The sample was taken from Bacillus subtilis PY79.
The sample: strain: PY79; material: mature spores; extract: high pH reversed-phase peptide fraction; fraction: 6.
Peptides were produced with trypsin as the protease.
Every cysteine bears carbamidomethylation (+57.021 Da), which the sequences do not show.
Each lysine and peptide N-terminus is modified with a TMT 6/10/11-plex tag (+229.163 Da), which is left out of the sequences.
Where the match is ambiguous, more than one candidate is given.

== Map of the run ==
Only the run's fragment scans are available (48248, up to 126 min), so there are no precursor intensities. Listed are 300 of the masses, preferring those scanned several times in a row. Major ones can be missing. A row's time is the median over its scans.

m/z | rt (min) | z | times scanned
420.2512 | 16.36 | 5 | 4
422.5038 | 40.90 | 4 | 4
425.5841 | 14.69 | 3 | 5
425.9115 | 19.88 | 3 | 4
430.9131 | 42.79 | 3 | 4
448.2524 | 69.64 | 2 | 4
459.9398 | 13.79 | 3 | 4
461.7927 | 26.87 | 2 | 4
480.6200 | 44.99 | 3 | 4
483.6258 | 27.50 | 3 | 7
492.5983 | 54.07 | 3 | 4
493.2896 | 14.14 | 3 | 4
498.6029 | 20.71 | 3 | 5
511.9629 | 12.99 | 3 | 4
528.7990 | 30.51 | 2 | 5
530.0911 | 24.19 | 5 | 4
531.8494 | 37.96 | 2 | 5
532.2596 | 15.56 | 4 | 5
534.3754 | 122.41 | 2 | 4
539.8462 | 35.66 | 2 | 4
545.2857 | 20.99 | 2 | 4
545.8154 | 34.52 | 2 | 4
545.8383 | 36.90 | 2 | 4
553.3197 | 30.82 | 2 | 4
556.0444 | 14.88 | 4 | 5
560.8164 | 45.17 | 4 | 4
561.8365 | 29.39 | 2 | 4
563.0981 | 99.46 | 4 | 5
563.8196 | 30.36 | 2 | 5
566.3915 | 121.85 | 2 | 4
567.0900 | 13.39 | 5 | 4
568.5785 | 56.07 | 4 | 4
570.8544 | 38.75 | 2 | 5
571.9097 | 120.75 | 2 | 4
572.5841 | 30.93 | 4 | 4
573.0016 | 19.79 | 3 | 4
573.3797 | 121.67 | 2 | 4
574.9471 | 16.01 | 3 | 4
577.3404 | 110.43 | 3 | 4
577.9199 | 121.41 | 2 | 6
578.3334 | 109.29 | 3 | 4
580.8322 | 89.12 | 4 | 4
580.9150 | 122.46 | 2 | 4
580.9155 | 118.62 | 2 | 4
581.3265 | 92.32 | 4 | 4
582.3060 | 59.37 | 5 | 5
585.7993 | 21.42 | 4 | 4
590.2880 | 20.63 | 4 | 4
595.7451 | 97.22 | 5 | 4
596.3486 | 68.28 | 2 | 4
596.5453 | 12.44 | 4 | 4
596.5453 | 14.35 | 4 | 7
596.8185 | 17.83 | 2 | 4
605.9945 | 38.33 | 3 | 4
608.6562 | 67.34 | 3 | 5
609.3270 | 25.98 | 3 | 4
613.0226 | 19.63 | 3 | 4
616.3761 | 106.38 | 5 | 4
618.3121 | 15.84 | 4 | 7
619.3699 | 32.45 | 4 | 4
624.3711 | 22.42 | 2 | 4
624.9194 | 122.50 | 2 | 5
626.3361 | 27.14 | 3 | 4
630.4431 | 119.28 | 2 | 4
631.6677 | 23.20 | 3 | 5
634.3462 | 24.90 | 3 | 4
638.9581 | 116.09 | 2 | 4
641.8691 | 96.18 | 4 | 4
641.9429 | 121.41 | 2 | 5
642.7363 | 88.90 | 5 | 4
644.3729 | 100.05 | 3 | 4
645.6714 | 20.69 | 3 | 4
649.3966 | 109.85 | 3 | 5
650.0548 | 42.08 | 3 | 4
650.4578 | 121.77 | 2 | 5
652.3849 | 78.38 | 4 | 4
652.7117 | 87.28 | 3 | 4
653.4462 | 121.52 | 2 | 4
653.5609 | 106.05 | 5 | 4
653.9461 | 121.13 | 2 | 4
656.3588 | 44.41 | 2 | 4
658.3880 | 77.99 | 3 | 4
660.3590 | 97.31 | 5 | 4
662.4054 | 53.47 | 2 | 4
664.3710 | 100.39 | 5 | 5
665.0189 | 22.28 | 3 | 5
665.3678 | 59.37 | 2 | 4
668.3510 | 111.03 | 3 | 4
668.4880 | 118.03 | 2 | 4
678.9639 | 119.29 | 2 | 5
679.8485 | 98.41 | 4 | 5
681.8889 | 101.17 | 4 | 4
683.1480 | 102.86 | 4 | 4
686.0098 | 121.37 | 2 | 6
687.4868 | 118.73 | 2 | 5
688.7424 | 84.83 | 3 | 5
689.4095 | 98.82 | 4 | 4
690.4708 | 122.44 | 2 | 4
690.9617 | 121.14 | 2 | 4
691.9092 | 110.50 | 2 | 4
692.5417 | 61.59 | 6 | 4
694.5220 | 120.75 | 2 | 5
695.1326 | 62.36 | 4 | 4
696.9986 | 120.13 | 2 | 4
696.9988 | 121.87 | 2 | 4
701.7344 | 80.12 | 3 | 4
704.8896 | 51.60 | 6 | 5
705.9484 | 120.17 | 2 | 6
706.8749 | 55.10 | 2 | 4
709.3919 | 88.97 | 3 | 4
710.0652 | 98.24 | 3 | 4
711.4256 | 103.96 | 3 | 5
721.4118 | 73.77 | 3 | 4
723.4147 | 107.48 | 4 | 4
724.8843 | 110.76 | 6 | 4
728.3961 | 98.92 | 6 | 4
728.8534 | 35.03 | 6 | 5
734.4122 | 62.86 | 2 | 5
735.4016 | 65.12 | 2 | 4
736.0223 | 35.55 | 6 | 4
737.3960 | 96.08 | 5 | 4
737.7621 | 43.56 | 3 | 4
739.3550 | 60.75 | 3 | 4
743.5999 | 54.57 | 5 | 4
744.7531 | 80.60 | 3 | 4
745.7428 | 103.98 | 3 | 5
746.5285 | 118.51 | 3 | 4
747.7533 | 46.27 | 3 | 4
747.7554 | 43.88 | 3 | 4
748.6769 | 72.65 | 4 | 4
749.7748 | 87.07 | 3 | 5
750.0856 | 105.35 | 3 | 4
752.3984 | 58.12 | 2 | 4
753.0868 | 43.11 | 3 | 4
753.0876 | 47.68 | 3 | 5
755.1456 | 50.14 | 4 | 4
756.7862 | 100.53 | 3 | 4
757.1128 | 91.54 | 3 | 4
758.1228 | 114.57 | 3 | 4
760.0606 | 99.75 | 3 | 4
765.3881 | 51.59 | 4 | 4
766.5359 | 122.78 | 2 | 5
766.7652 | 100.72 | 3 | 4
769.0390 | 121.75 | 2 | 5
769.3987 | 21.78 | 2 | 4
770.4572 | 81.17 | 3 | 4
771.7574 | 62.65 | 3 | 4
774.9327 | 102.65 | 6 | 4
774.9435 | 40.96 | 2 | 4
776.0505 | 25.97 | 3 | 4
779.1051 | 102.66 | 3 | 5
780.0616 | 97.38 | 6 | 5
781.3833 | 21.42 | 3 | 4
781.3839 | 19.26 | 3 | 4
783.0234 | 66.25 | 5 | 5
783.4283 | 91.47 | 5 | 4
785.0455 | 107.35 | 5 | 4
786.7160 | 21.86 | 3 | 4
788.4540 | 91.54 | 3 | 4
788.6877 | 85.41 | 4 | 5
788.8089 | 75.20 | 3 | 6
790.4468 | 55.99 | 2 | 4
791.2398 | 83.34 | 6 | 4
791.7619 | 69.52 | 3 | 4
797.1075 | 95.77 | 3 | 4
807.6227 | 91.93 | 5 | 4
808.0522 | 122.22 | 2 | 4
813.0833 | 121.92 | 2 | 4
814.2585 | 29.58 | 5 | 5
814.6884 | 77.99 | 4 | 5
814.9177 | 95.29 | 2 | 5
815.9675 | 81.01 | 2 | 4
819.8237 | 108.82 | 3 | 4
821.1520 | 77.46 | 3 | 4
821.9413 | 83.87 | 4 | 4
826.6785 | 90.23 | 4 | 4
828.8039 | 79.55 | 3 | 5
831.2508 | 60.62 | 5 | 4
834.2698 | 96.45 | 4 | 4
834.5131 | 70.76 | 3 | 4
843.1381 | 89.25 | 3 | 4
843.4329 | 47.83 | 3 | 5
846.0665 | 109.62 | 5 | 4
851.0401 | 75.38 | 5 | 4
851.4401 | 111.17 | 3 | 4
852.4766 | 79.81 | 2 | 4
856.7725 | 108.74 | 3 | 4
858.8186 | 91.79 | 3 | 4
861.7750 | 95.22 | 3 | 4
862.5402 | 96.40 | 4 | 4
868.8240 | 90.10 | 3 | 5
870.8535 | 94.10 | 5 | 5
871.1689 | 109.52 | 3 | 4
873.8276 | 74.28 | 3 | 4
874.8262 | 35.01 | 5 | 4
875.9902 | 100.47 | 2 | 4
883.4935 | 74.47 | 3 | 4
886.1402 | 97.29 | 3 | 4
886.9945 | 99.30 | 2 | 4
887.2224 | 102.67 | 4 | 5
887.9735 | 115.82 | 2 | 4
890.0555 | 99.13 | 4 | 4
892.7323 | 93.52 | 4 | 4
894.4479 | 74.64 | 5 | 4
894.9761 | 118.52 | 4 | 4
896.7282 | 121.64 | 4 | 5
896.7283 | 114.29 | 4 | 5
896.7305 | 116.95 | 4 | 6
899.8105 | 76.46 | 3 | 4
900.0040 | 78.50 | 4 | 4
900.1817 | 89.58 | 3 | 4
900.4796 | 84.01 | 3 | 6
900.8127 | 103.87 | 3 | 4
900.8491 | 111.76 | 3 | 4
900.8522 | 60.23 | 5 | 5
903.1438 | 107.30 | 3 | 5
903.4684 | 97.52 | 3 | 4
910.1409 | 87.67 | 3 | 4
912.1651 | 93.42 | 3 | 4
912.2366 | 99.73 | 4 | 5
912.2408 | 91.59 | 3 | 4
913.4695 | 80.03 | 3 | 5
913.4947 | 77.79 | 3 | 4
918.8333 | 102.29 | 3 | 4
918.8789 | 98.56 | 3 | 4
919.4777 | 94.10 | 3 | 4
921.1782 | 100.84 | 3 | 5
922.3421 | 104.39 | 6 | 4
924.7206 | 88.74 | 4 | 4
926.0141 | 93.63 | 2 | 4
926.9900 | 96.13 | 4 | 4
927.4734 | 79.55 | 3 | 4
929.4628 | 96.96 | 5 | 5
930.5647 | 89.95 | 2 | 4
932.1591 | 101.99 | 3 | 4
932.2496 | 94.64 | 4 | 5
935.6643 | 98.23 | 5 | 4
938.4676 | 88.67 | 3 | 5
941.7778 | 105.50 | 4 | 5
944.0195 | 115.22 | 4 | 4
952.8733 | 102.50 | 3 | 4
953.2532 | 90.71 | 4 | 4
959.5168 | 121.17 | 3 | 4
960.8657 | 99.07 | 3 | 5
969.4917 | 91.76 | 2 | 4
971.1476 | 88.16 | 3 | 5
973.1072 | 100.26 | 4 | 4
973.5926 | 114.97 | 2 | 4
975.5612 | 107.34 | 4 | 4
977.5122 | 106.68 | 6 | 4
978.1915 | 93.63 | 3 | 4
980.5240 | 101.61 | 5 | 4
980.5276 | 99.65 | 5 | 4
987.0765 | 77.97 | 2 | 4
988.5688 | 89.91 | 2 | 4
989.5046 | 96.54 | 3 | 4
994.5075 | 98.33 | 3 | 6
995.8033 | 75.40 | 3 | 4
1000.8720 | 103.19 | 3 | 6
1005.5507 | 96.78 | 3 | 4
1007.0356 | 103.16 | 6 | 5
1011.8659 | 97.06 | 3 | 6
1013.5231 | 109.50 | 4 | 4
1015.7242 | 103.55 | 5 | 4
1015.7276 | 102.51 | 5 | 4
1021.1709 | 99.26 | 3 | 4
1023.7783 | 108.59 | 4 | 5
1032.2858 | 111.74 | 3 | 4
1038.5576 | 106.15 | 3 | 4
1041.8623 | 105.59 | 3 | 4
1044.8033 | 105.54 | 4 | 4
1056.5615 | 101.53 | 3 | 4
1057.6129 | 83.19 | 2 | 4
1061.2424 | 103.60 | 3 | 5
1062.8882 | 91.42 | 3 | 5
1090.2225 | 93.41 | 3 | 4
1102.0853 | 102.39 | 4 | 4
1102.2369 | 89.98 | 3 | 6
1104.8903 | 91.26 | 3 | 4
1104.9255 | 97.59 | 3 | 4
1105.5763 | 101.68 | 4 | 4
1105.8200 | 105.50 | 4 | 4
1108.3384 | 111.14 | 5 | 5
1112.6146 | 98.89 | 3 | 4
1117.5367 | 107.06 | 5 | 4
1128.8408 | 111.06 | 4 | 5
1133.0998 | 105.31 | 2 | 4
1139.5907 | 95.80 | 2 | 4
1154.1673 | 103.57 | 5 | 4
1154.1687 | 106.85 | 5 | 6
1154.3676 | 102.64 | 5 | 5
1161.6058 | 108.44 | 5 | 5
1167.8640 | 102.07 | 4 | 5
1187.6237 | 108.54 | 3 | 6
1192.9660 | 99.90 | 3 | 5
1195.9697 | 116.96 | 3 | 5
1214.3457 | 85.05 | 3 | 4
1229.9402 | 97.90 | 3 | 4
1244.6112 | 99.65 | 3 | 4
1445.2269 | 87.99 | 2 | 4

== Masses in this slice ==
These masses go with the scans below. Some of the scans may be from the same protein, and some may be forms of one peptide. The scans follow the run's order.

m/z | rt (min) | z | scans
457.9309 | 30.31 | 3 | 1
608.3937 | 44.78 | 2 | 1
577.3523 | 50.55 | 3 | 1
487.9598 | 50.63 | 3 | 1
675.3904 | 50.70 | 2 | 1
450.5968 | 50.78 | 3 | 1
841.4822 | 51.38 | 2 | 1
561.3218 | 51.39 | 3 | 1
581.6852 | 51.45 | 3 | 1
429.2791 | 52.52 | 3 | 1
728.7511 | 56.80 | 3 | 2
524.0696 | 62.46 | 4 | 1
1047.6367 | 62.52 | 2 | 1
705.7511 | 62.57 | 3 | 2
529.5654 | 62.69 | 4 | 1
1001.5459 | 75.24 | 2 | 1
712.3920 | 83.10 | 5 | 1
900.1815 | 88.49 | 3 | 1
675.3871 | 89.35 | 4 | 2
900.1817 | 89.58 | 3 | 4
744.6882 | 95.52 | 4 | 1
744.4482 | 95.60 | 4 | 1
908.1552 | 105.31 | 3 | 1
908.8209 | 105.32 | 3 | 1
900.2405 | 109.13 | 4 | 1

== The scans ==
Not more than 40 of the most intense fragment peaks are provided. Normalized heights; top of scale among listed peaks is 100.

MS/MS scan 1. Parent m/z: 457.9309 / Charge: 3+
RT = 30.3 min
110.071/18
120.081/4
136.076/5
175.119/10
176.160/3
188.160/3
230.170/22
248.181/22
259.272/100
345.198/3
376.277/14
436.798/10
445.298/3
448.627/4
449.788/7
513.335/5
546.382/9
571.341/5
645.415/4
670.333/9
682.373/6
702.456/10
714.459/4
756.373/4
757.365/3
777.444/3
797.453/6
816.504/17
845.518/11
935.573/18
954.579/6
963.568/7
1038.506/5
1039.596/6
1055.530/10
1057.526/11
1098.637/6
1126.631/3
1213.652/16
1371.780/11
Ions assigned: 175.119 [y1 +R], 670.333 [y5], 702.456 [b2 +KD], 816.504 [b3 +N], 963.568 [b4 +F], 1126.631 [b5 +Y], 935.573 [a4], 1098.637 [a5], 1371.780 [prec], 120.081 [imm. F], 136.076 [imm. Y], 230.170 [cleaved tag]
Peptide: KDNFYAR (prob. 99%)

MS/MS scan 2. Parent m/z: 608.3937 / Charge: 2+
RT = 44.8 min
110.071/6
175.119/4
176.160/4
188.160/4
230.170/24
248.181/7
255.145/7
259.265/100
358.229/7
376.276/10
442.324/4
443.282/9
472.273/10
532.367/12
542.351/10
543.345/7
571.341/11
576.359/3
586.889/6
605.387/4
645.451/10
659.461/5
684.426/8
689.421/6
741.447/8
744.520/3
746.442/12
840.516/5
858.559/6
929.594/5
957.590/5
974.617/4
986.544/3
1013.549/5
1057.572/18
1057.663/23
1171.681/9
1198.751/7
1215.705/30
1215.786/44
Ions assigned: 376.276 [y1 +K], 532.367 [y3 +GV], 645.451 [y4 +L], 744.520 [y5 +V], 858.559 [y6 +N], 358.229 [b1 +Q], 472.273 [b2 +N], 571.341 [b3 +V], 684.426 [b4 +L], 741.447 [b5 +G], 840.516 [b6 +V], 543.345 [a3], 1215.786 [prec], 230.170 [cleaved tag]
Peptide: QNVLGVK (prob. 99%)

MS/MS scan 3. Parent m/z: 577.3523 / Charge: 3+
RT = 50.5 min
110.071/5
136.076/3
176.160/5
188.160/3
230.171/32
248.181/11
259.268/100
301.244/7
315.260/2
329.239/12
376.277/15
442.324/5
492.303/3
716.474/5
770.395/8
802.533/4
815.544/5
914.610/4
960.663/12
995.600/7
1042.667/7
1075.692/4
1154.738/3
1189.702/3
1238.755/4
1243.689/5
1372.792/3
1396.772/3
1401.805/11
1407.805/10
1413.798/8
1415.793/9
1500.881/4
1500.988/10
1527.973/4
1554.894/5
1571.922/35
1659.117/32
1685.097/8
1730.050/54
Ions assigned: 376.277 [y1 +K], 960.663 [y4 +LNK], 1075.692 [y5 +D], 1238.755 [y6 +Y], 329.239 [b1 +V], 492.303 [b2 +Y], 770.395 [b4 +YD], 301.244 [a1], 1730.050 [prec], 136.076 [imm. Y], 230.171 [cleaved tag]
Peptide: VYYDLNKK (prob. 99%)

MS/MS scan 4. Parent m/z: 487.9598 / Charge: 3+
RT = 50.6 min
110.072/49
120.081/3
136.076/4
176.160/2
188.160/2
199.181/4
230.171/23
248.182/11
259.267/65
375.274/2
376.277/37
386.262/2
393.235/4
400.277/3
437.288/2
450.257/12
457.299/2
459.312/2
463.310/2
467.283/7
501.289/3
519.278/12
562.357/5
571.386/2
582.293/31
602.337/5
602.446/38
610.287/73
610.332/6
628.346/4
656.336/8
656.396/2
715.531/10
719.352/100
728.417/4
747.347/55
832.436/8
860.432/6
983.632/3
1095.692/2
Ions assigned: 376.277 [y1 +K], 602.446 [y3 +IL], 715.531 [y4 +L], 393.235 [b1 +Y], 450.257 [b2 +G], 610.287 [b3 +C], 747.347 [b4 +H], 860.432 [b5 +L], 582.293 [a3], 719.352 [a4], 832.436 [a5], 110.072 [imm. H], 136.076 [imm. Y], 230.171 [cleaved tag]
Peptide: YGCHLILK (prob. 99%)

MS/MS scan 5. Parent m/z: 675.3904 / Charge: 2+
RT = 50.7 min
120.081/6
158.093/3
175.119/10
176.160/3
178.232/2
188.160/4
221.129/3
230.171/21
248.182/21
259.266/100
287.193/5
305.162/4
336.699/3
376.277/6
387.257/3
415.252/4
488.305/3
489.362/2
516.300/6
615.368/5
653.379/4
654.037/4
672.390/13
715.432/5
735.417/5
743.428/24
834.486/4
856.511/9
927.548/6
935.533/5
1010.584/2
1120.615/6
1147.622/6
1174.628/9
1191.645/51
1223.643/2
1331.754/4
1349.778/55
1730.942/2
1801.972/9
Ions assigned: 175.119 [y1 +R], 735.417 [y7], 834.486 [y8 +V], 935.533 [y9 +T], 287.193 [b1 +G], 415.252 [b2 +Q], 516.300 [b3 +T], 615.368 [b4 +V], 672.390 [b5 +G], 743.428 [b6 +A], 856.511 [b7 +I], 927.548 [b8 +A], 158.093 [y1-NH3], 305.162 [y2-NH3], 1010.584 [b9-H2O], 387.257 [a2], 488.305 [a3], 715.432 [a6], 1349.778 [prec], 120.081 [imm. F], 230.171 [cleaved tag]
Peptide: GQTVGAIATFR (prob. 99%)

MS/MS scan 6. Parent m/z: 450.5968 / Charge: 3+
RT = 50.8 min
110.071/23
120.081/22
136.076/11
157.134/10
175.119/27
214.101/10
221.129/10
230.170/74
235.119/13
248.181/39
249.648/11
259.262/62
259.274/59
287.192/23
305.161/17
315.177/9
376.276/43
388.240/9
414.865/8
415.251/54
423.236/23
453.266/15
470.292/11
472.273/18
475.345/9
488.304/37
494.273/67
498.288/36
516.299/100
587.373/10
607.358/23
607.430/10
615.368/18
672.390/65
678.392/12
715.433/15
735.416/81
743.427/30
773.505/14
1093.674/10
The same neutral mass as scan 5, at another charge and at about the same time. The peaks in common include scan 5's b1, b2, b3, b4, b5, b6, y1 and y7.
Ions assigned: 175.119 [y1 +R], 423.236 [y3 +TF], 494.273 [y4 +A], 607.358 [y5 +I], 678.392 [y6 +A], 735.416 [y7 +G], 287.192 [b1 +G], 415.251 [b2 +Q], 516.299 [b3 +T], 615.368 [b4 +V], 672.390 [b5 +G], 743.427 [b6 +A], 305.161 [y2-NH3], 498.288 [b3-H2O], 488.304 [a3], 587.373 [a4], 715.433 [a6], 120.081 [imm. F], 230.170 [cleaved tag]
Peptide: GQTVGAIATFR (prob. 99%)

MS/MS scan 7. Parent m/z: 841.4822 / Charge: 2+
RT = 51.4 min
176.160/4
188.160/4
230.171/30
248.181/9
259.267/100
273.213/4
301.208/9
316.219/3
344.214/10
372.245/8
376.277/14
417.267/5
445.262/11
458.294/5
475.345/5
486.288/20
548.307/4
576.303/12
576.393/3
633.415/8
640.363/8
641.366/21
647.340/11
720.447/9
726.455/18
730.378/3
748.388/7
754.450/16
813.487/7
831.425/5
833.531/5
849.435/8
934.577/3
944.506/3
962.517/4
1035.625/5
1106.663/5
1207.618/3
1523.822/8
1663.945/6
Ions assigned: 376.277 [y1 +K], 475.345 [y2 +V], 576.393 [y3 +T], 633.415 [y4 +G], 720.447 [y5 +S], 833.531 [y6 +L], 417.267 [y6++], 934.577 [y7 +T], 1035.625 [y8 +T], 1106.663 [y9 +A], 344.214 [b1 +N], 445.262 [b2 +T], 576.303 [b3 +M], 647.340 [b4 +A], 748.388 [b5 +T], 849.435 [b6 +T], 962.517 [b7 +L], 1207.618 [b10 +SGT], 730.378 [b5-H2O], 831.425 [b6-H2O], 944.506 [b7-H2O], 316.219 [a1], 548.307 [a3], 230.171 [cleaved tag]
Peptide: NTMATTLSGTVK (prob. 99%)

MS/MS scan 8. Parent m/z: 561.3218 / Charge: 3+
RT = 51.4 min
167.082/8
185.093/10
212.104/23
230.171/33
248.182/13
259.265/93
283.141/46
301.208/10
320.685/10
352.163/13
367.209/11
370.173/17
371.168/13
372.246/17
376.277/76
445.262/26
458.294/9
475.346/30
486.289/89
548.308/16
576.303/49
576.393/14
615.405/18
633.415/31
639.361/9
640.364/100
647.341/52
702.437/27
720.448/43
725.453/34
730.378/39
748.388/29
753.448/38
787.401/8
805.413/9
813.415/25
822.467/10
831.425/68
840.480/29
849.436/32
Same neutral mass as scan 7, at another charge and at about the same time. The peaks in common include scan 7's b4, b5, b6, y1, y2, y3, y4 and y5.
Ions assigned: 376.277 [y1 +K], 475.346 [y2 +V], 576.393 [y3 +T], 633.415 [y4 +G], 720.448 [y5 +S], 445.262 [b2 +NT], 576.303 [b3 +M], 647.341 [b4 +A], 748.388 [b5 +T], 849.436 [b6 +T], 615.405 [y4-H2O], 702.437 [y5-H2O], 730.378 [b5-H2O], 831.425 [b6-H2O], 548.308 [a3], 230.171 [cleaved tag]
Peptide: NTMATTLSGTVK (prob. 99%)

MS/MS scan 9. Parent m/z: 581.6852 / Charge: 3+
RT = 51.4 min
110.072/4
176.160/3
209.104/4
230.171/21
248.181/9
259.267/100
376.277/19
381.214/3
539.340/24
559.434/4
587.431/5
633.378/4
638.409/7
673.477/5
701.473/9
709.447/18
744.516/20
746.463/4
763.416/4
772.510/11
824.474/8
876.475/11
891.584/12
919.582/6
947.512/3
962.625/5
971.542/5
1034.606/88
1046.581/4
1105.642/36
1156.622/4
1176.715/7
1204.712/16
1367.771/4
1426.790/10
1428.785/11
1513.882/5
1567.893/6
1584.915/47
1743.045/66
Ions assigned: 376.277 [y1 +K], 539.340 [y2 +Y], 638.409 [y3 +V], 709.447 [y4 +A], 824.474 [y5 +D], 971.542 [y6 +F], 1156.622 [y8 +NA], 587.431 [b1 +K], 701.473 [b2 +N], 772.510 [b3 +A], 919.582 [b4 +F], 1034.606 [b5 +D], 1105.642 [b6 +A], 1204.712 [b7 +V], 1367.771 [b8 +Y], 559.434 [a1], 673.477 [a2], 744.516 [a3], 891.584 [a4], 1176.715 [a7], 1743.045 [prec], 230.171 [cleaved tag]
Peptide: KNAFDAVYK (prob. 99%)

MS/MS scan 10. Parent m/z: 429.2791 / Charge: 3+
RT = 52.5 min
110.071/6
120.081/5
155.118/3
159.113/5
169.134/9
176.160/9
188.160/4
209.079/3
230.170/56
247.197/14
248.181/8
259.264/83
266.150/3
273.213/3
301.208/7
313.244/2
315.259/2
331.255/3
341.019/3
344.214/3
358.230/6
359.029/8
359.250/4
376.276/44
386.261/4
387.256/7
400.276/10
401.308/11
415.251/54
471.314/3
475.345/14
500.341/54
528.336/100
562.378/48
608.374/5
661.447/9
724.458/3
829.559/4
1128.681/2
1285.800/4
Ions assigned: 376.276 [y1 +K], 475.345 [y2 +V], 562.378 [y3 +S], 661.447 [y4 +V], 301.208 [b1 +A], 358.230 [b2 +G], 415.251 [b3 +G], 528.336 [b4 +L], 724.458 [b6 +PV], 359.250 [y1-NH3], 273.213 [a1], 387.256 [a3], 500.341 [a4], 230.170 [cleaved tag]
Peptide: AGGLPVSVK (prob. 99%)

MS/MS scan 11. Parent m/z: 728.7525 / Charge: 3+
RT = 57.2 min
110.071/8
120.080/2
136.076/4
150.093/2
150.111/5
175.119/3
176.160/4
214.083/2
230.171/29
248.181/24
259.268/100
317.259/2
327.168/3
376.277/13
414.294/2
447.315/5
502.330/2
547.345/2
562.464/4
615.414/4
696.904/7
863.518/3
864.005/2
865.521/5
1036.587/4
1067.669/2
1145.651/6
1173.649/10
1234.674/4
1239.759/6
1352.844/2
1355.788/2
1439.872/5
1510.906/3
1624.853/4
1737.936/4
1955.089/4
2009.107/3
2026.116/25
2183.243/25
Ions assigned: 376.277 [y1 +K], 447.315 [y2 +A], 1624.853 [b11], 1737.936 [b12 +L], 120.080 [imm. F], 230.171 [cleaved tag]
Peptide: FGAVSKECASELAK (prob. 60%)

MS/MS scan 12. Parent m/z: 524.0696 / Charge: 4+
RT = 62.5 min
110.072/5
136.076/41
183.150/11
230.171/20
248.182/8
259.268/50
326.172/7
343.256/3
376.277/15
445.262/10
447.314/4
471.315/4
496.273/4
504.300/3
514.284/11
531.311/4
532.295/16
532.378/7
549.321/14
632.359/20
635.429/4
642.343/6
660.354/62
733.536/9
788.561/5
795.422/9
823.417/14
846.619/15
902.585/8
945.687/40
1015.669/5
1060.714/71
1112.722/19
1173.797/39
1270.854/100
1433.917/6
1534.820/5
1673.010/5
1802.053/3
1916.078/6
Ions assigned: 376.277 [y1 +K], 733.536 [y2 +K], 846.619 [y3 +L], 945.687 [y4 +V], 1060.714 [y5 +D], 1173.797 [y6 +I], 1270.854 [y7 +P], 1433.917 [y8 +Y], 445.262 [b3 +AGS], 532.295 [b4 +S], 660.354 [b5 +Q], 823.417 [b6 +Y], 514.284 [b4-H2O], 642.343 [b5-H2O], 504.300 [a4], 632.359 [a5], 795.422 [a6], 326.172 [int PID], 136.076 [imm. Y], 230.171 [cleaved tag]
Peptide: AGSSQYPIDVLKK (prob. 99%)

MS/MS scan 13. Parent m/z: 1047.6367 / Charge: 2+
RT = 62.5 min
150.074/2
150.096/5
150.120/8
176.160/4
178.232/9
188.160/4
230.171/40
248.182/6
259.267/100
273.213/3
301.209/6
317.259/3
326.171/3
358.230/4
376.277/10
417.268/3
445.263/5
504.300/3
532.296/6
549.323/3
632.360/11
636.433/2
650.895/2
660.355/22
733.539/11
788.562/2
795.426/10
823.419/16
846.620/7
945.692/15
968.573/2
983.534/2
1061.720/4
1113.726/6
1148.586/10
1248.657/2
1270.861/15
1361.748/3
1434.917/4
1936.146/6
Ions assigned: 376.277 [y1 +K], 733.539 [y2 +K], 846.620 [y3 +L], 945.692 [y4 +V], 1270.861 [y7 +PID], 301.209 [b1 +A], 358.230 [b2 +G], 445.263 [b3 +S], 532.296 [b4 +S], 660.355 [b5 +Q], 823.419 [b6 +Y], 1148.586 [b9 +PID], 273.213 [a1], 417.268 [a3], 504.300 [a4], 632.360 [a5], 795.426 [a6], 326.171 [int PID], 230.171 [cleaved tag]
Peptide: AGSSQYPIDVLKK via the M+1 peak (prob. 99%)

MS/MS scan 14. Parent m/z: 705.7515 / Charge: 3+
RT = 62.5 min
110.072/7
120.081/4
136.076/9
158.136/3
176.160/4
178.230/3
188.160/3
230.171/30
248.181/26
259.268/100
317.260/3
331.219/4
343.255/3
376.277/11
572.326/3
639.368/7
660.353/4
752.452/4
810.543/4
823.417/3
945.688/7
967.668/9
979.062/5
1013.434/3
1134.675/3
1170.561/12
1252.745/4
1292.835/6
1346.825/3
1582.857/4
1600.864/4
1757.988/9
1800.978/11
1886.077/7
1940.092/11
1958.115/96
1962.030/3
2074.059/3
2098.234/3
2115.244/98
Ions assigned: 376.277 [y1 +K], 945.688 [y4 +VLK], 1292.835 [y7 +PID[Cation:Na]], 660.353 [b5], 823.417 [b6 +Y], 1170.561 [b9 +PID[Cation:Na]], 2115.244 [prec], 136.076 [imm. Y], 230.171 [cleaved tag]
Peptide: AGSSQYPIDVLKK + a sodium ion in place of a proton (+21.982 Da) (site open) (prob. 40%)

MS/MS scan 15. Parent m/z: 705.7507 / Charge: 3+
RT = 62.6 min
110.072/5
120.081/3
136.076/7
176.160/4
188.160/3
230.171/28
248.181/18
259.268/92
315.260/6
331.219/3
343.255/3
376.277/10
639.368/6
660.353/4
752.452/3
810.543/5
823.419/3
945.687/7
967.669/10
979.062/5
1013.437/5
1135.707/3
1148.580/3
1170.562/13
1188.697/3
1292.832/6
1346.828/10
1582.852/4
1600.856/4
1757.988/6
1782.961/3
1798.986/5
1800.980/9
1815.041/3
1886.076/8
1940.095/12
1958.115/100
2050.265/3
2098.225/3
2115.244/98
Ions assigned: 376.277 [y1 +K], 945.687 [y4 +VLK], 1292.832 [y7 +PID[Cation:Na]], 1815.041 [y12], 660.353 [b5], 823.419 [b6 +Y], 1170.562 [b9 +PID[Cation:Na]], 2115.244 [prec], 136.076 [imm. Y], 230.171 [cleaved tag]
Peptide: AGSSQYPIDVLKK with a sodium ion in place of a proton (+21.982 Da); the site is not settled (prob. 40%)

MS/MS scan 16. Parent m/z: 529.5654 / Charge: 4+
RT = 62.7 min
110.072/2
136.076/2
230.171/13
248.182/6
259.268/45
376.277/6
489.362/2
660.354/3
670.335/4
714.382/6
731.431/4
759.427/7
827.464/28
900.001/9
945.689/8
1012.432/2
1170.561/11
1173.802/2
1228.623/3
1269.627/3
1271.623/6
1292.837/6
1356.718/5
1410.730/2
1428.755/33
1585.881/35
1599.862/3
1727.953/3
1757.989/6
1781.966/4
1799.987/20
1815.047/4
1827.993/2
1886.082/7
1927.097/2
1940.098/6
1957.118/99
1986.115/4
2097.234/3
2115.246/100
Ions assigned: 376.277 [y1 +K], 945.689 [y4 +VLK], 1292.837 [y7 +PID[Cation:Na]], 1815.047 [y12], 660.354 [b5], 1170.561 [b9], 1269.627 [b10 +V], 2115.246 [prec], 136.076 [imm. Y], 230.171 [cleaved tag]
Peptide: AGSSQYPIDVLKK plus a sodium ion in place of a proton (+21.982 Da), site not determined (prob. 40%)

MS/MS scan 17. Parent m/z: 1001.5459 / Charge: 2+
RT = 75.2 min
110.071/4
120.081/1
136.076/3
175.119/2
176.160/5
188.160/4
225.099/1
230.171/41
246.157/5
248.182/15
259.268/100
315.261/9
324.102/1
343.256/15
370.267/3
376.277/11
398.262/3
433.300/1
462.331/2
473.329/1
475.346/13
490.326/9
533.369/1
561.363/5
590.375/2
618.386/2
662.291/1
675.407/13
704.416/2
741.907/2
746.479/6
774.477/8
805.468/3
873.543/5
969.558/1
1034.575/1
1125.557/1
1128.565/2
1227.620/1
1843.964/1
Ions assigned: 376.277 [y1 +K], 475.346 [y2 +V], 590.375 [y3 +D], 704.416 [y4 +N], 805.468 [y5 +T], 1128.565 [y7 +CY], 1227.620 [y8 +V], 343.256 [b1 +L], 490.326 [b2 +F], 561.363 [b3 +A], 618.386 [b4 +G], 675.407 [b5 +G], 774.477 [b6 +V], 873.543 [b7 +V], 315.261 [a1], 462.331 [a2], 533.369 [a3], 746.479 [a6], 120.081 [imm. F], 136.076 [imm. Y], 230.171 [cleaved tag]
Peptide: LFAGGVVCYTNDVK via the M+1 peak (prob. 99%)

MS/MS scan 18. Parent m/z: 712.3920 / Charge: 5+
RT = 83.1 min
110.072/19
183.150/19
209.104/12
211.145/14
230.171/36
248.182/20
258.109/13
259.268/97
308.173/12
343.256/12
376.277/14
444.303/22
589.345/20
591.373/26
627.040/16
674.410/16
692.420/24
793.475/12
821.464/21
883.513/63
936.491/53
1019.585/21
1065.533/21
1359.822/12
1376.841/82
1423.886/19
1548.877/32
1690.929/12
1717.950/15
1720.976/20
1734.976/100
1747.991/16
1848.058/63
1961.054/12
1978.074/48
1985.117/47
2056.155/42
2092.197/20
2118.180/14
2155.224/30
Ions assigned: 376.277 [y1 +K], 1019.585 [y6], 1376.841 [y7 +K], 1734.976 [y10 +WGD], 1848.058 [y11 +I], 1985.117 [y12 +H], 2056.155 [y13 +A], 2155.224 [y14 +V], 343.256 [b1 +L], 444.303 [b2 +T], 591.373 [b3 +F], 692.420 [b4 +T], 821.464 [b5 +E], 936.491 [b6 +D], 1065.533 [b7 +E], 1359.822 [y7-NH3], 1717.950 [y10-NH3], 674.410 [b4-H2O], 183.150 [int PI-CO], 209.104 [int AH], 211.145 [int PI], 258.109 [int EQ], 308.173 [int VAH], 110.072 [imm. H], 230.171 [cleaved tag]
Peptide: LTFTEDEQPIVAHIWGDKPENFRK (prob. 99%)

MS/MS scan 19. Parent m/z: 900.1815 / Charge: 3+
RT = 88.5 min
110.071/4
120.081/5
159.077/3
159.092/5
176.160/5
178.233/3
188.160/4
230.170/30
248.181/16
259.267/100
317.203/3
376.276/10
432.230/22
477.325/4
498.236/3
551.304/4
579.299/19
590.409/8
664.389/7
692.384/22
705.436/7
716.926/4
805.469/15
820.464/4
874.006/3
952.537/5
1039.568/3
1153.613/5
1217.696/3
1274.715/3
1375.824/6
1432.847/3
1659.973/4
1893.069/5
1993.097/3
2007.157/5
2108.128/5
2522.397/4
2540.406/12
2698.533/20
Ions assigned: 376.276 [y1 +K], 477.325 [y2 +T], 590.409 [y3 +L], 705.436 [y4 +D], 820.464 [y5 +D], 1375.824 [y8 +PTK], 1432.847 [y9 +G], 716.926 [y9++], 1659.973 [y12 +GGL], 874.006 [y13++ +S], 2007.157 [y15 +IF], 317.203 [b1 +S], 432.230 [b2 +D], 579.299 [b3 +F], 692.384 [b4 +I], 805.469 [b5 +I], 952.537 [b6 +F], 1039.568 [b7 +S], 1153.613 [b9 +GG], 551.304 [a3], 664.389 [a4], 2698.533 [prec], 120.081 [imm. F], 230.170 [cleaved tag]
Peptide: SDFIIFSGGLGPTKDDLTK (prob. 99%)

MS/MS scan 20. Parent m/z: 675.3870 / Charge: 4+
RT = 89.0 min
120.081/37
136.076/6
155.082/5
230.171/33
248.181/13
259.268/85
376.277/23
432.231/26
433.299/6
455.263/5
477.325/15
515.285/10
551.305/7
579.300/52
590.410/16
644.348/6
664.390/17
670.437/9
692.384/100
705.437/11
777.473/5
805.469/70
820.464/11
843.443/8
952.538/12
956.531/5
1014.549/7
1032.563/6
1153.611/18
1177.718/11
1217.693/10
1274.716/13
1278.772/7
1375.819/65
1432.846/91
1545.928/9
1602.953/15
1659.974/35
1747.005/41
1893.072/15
The same neutral mass as scan 19, in a different charge state. Recurring here: scan 19's y1, y2, y3, y4, y5, y8, y9 and y12.
Ions assigned: 376.277 [y1 +K], 477.325 [y2 +T], 590.410 [y3 +L], 705.437 [y4 +D], 820.464 [y5 +D], 1177.718 [y6 +K], 1278.772 [y7 +T], 1375.819 [y8 +P], 1432.846 [y9 +G], 1545.928 [y10 +L], 1602.953 [y11 +G], 1659.974 [y12 +G], 1747.005 [y13 +S], 432.231 [b2 +SD], 579.300 [b3 +F], 692.384 [b4 +I], 805.469 [b5 +I], 952.538 [b6 +F], 1153.611 [b9 +SGG], 551.305 [a3], 664.390 [a4], 777.473 [a5], 155.082 [int GP], 120.081 [imm. F], 230.171 [cleaved tag]
Peptide: SDFIIFSGGLGPTKDDLTK (prob. 99%)

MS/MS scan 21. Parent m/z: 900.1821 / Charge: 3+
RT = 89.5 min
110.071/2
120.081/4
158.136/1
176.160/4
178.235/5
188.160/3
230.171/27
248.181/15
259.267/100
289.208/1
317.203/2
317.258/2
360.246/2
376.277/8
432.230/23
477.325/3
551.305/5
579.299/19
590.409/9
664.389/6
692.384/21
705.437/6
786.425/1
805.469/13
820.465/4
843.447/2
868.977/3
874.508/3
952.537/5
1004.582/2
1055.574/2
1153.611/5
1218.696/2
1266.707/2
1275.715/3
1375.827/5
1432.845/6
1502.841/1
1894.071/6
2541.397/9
The same precursor as scan 19. Recurring here: scan 19's b9, y1, y2, y3, y4, y5, y8 and y9.
Ions assigned: 376.277 [y1 +K], 477.325 [y2 +T], 590.409 [y3 +L], 705.437 [y4 +D], 820.465 [y5 +D], 1375.827 [y8 +PTK], 1432.845 [y9 +G], 1894.071 [y14], 317.203 [b1 +S], 432.230 [b2 +D], 579.299 [b3 +F], 692.384 [b4 +I], 805.469 [b5 +I], 952.537 [b6 +F], 1153.611 [b9 +SGG], 1266.707 [b10 +L], 289.208 [a1], 551.305 [a3], 664.389 [a4], 786.425 [int PTKDD], 120.081 [imm. F], 230.171 [cleaved tag]
Peptide: SDFIIFSGGLGPTKDDLTK (prob. 99%)

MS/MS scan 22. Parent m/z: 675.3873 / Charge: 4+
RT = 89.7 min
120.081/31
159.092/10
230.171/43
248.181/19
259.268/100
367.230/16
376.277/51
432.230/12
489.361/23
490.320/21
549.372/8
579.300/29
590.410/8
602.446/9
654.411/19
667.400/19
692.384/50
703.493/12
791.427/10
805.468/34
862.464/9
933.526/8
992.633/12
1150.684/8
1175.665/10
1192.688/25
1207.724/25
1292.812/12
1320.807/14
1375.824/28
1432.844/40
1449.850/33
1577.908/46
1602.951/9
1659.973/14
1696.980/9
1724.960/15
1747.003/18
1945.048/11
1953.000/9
Same precursor as scan 20. The peaks in common include that scan's b5, y1, y3, y8, y9, y11, y12 and y13.
Ions assigned: 376.277 [y1 +K], 590.410 [y3 +LT], 1375.824 [y8], 1432.844 [y9 +G], 1602.951 [y11 +GL], 1659.973 [y12 +G], 1747.003 [y13 +S], 432.230 [b2 +SD], 579.300 [b3 +F], 692.384 [b4 +I], 805.468 [b5 +I], 120.081 [imm. F], 230.171 [cleaved tag]
Peptide: SDFIIFSGGLGPTKDDLTK (prob. 98%)

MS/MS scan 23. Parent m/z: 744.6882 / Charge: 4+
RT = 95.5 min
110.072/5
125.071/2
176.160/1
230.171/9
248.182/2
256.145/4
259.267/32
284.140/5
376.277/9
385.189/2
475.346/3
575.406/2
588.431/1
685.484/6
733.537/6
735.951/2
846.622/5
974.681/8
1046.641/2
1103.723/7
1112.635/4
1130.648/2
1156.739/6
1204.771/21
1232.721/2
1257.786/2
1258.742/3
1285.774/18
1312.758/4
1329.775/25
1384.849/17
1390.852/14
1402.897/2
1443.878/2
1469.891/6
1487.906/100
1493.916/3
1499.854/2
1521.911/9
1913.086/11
Ions assigned: 376.277 [y1 +K], 475.346 [y2 +V], 588.431 [y3 +L], 685.484 [y4 +P], 1156.739 [b6], 1285.774 [b7 +E], 1384.849 [b8 +V], 1521.911 [b9 +H], 1913.086 [b12 +IYD], 1257.786 [a7], 1493.916 [a9], 110.072 [imm. H], 230.171 [cleaved tag]
Peptide: KVLELDEVHIYDLYTPLVK via the M+1 peak (prob. 90%)

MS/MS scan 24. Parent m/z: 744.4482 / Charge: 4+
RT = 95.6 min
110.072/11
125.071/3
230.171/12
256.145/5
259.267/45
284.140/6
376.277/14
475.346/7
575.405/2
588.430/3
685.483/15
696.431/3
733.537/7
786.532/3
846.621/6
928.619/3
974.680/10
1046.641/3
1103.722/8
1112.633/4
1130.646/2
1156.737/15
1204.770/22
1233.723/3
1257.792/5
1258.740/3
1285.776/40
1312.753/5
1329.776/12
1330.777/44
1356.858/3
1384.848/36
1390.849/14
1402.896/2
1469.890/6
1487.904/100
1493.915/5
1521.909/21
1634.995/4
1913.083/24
Ions assigned: 376.277 [y1 +K], 475.346 [y2 +V], 588.430 [y3 +L], 685.483 [y4 +P], 786.532 [y5 +T], 928.619 [b4], 1156.737 [b6 +LD], 1285.776 [b7 +E], 1384.848 [b8 +V], 1521.909 [b9 +H], 1634.995 [b10 +I], 1913.083 [b12 +YD], 1257.792 [a7], 1356.858 [a8], 1493.915 [a9], 110.072 [imm. H], 230.171 [cleaved tag]
Peptide: KVLELDEVHIYDLYTPLVK (prob. 90%)

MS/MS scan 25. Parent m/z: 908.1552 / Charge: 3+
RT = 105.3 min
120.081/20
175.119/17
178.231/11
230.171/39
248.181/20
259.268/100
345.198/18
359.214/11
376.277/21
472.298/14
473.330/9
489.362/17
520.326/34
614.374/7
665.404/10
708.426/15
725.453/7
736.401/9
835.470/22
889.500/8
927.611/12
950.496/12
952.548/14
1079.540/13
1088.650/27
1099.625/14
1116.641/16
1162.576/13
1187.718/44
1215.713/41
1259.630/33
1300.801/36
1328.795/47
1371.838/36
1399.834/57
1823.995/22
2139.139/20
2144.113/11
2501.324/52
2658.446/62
Ions assigned: 175.119 [y1 +R], 520.326 [y4 +VVF], 736.401 [y6 +TD], 835.470 [y7 +V], 950.496 [y8 +D], 1079.540 [y9 +E], 359.214 [b1 +E], 472.298 [b2 +L], 725.453 [b4 +PR], 1116.641 [b7 +PFF], 1215.713 [b8 +V], 1328.795 [b9 +L], 1399.834 [b10 +A], 1162.576 [y10-CH4SO], 1259.630 [y11-CH4SO], 708.426 [b4-NH3], 952.548 [b6-NH3], 1099.625 [b7-NH3], 1823.995 [b14-CH4SO], 2139.139 [b17-CH4SO], 1088.650 [a7], 1187.718 [a8], 1300.801 [a9], 1371.838 [a10], 120.081 [imm. F], 230.171 [cleaved tag]
Peptide: ELPRPFFVLAPM[Oxidation]EDVTDVVFR (prob. 99%)

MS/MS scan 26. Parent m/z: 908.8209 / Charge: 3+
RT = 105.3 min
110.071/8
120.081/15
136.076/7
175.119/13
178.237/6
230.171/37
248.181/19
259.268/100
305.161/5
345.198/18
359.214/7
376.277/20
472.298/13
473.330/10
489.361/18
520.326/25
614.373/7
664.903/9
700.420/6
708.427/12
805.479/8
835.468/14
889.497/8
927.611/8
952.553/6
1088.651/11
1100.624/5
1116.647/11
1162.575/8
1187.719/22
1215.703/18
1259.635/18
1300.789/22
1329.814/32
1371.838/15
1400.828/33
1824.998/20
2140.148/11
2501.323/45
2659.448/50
Ions assigned: 175.119 [y1 +R], 520.326 [y4 +VVF], 835.468 [y7 +VTD], 359.214 [b1 +E], 472.298 [b2 +L], 1116.647 [b7], 1215.703 [b8 +V], 664.903 [b9++ +L], 700.420 [b10++ +A], 305.161 [y2-NH3], 1162.575 [y10-CH4SO], 1259.635 [y11-CH4SO], 708.427 [b4-NH3], 805.479 [b5-NH3], 952.553 [b6-NH3], 1088.651 [a7], 1187.719 [a8], 120.081 [imm. F], 230.171 [cleaved tag]
Peptide: ELPRPFFVLAPM[Oxidation]EDVTDVVFR via the M+2 peak (prob. 90%)

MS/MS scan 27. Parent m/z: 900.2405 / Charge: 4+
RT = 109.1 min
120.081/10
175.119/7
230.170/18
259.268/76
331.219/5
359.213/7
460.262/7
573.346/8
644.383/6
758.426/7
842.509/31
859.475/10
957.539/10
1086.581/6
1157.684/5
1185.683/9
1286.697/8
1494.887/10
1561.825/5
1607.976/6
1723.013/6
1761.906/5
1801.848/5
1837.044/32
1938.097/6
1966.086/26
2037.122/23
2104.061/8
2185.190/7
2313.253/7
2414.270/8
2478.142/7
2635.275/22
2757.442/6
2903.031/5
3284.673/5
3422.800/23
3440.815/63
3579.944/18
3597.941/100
Ions assigned: 175.119 [y1 +R], 842.509 [y4 +YFK], 957.539 [y5 +D], 1086.581 [y6 +E], 1286.697 [y8 +SI], 1561.825 [y10 +FQ], 1761.906 [y12 +EA], 2104.061 [y15 +LND], 359.213 [b1 +E], 460.262 [b2 +T], 573.346 [b3 +I], 644.383 [b4 +A], 758.426 [b5 +N], 859.475 [b6 +T], 1185.683 [b9 +LGR], 1494.887 [b12 +PLV], 1607.976 [b13 +L], 1837.044 [b15 +ND], 1966.086 [b16 +E], 2037.122 [b17 +A], 331.219 [a1], 1157.684 [a9], 1938.097 [a16], 3597.941 [prec], 120.081 [imm. F], 230.170 [cleaved tag]
Peptide: ETIANTLGRPLVLNDEAFQSIEDYFKR (prob. 99%)

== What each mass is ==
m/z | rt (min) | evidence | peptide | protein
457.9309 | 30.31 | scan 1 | KDNFYAR | pepF
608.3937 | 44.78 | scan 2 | QNVLGVK | cinA
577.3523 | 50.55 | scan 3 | VYYDLNKK | pepF
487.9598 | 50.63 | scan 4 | YGCHLILK | cinA
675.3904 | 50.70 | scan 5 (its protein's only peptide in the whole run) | GQTVGAIATFR | malK (rests on one peptide)
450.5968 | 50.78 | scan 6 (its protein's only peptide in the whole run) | GQTVGAIATFR | malK (rests on one peptide)
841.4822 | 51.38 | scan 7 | NTMATTLSGTVK | pepF
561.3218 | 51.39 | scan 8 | NTMATTLSGTVK | pepF
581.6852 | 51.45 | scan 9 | KNAFDAVYK | pepF
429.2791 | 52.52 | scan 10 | AGGLPVSVK | dus2
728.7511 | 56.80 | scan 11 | FGAVSKECASELAK (uncertain) | cinA, if the peptide is right
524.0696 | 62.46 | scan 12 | AGSSQYPIDVLKK | pepF
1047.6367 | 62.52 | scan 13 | AGSSQYPIDVLKK via the M+1 peak | pepF
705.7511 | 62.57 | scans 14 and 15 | AGSSQYPIDVLKK, carrying a sodium ion in place of a proton (+21.982 Da) at an undetermined site (only a guess) | pepF, if the peptide is right
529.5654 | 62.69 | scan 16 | AGSSQYPIDVLKK and a sodium ion in place of a proton (+21.982 Da), position not fixed by the fragments (only a guess) | pepF, if the peptide is right
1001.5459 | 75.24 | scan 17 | LFAGGVVCYTNDVK via the M+1 peak | cinA
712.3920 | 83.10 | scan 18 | LTFTEDEQPIVAHIWGDKPENFRK | dus2
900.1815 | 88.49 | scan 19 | SDFIIFSGGLGPTKDDLTK | cinA
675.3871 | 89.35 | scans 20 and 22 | SDFIIFSGGLGPTKDDLTK | cinA
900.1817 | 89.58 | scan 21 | SDFIIFSGGLGPTKDDLTK | cinA
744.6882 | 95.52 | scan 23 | KVLELDEVHIYDLYTPLVK via the M+1 peak | pepF
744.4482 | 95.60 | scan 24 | KVLELDEVHIYDLYTPLVK | pepF
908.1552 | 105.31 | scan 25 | ELPRPFFVLAPM[Oxidation]EDVTDVVFR | dus2
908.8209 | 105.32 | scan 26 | ELPRPFFVLAPM[Oxidation]EDVTDVVFR via the M+2 peak | dus2
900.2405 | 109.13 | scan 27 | ETIANTLGRPLVLNDEAFQSIEDYFKR | cinA

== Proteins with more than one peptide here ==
- Scans 1, 3, 7, 8, 9, 12, 13, 23 and 24: 6 peptides of Oligopeptidase PepF (pepF, O31605). These scans cover residues 281-289, 296-314, 359-377, 554-561 and 623-635 of its 670 residues. Scans 14, 15 and 16 may belong here too.
- Scans 2, 4, 17, 19, 20, 21, 22 and 27: 5 peptides of Putative competence-damage inducible protein (cinA, P46323). These scans cover residues 64-109, 302-322 and 404-411 of its 416 residues. Scan 11 may belong here too.
- Scans 10, 18, 25 and 26: 3 peptides of Probable tRNA-dihydrouridine synthase 2 (dus2, O31546). These scans cover residues 8-28, 63-86 and 135-143 of its 325 residues.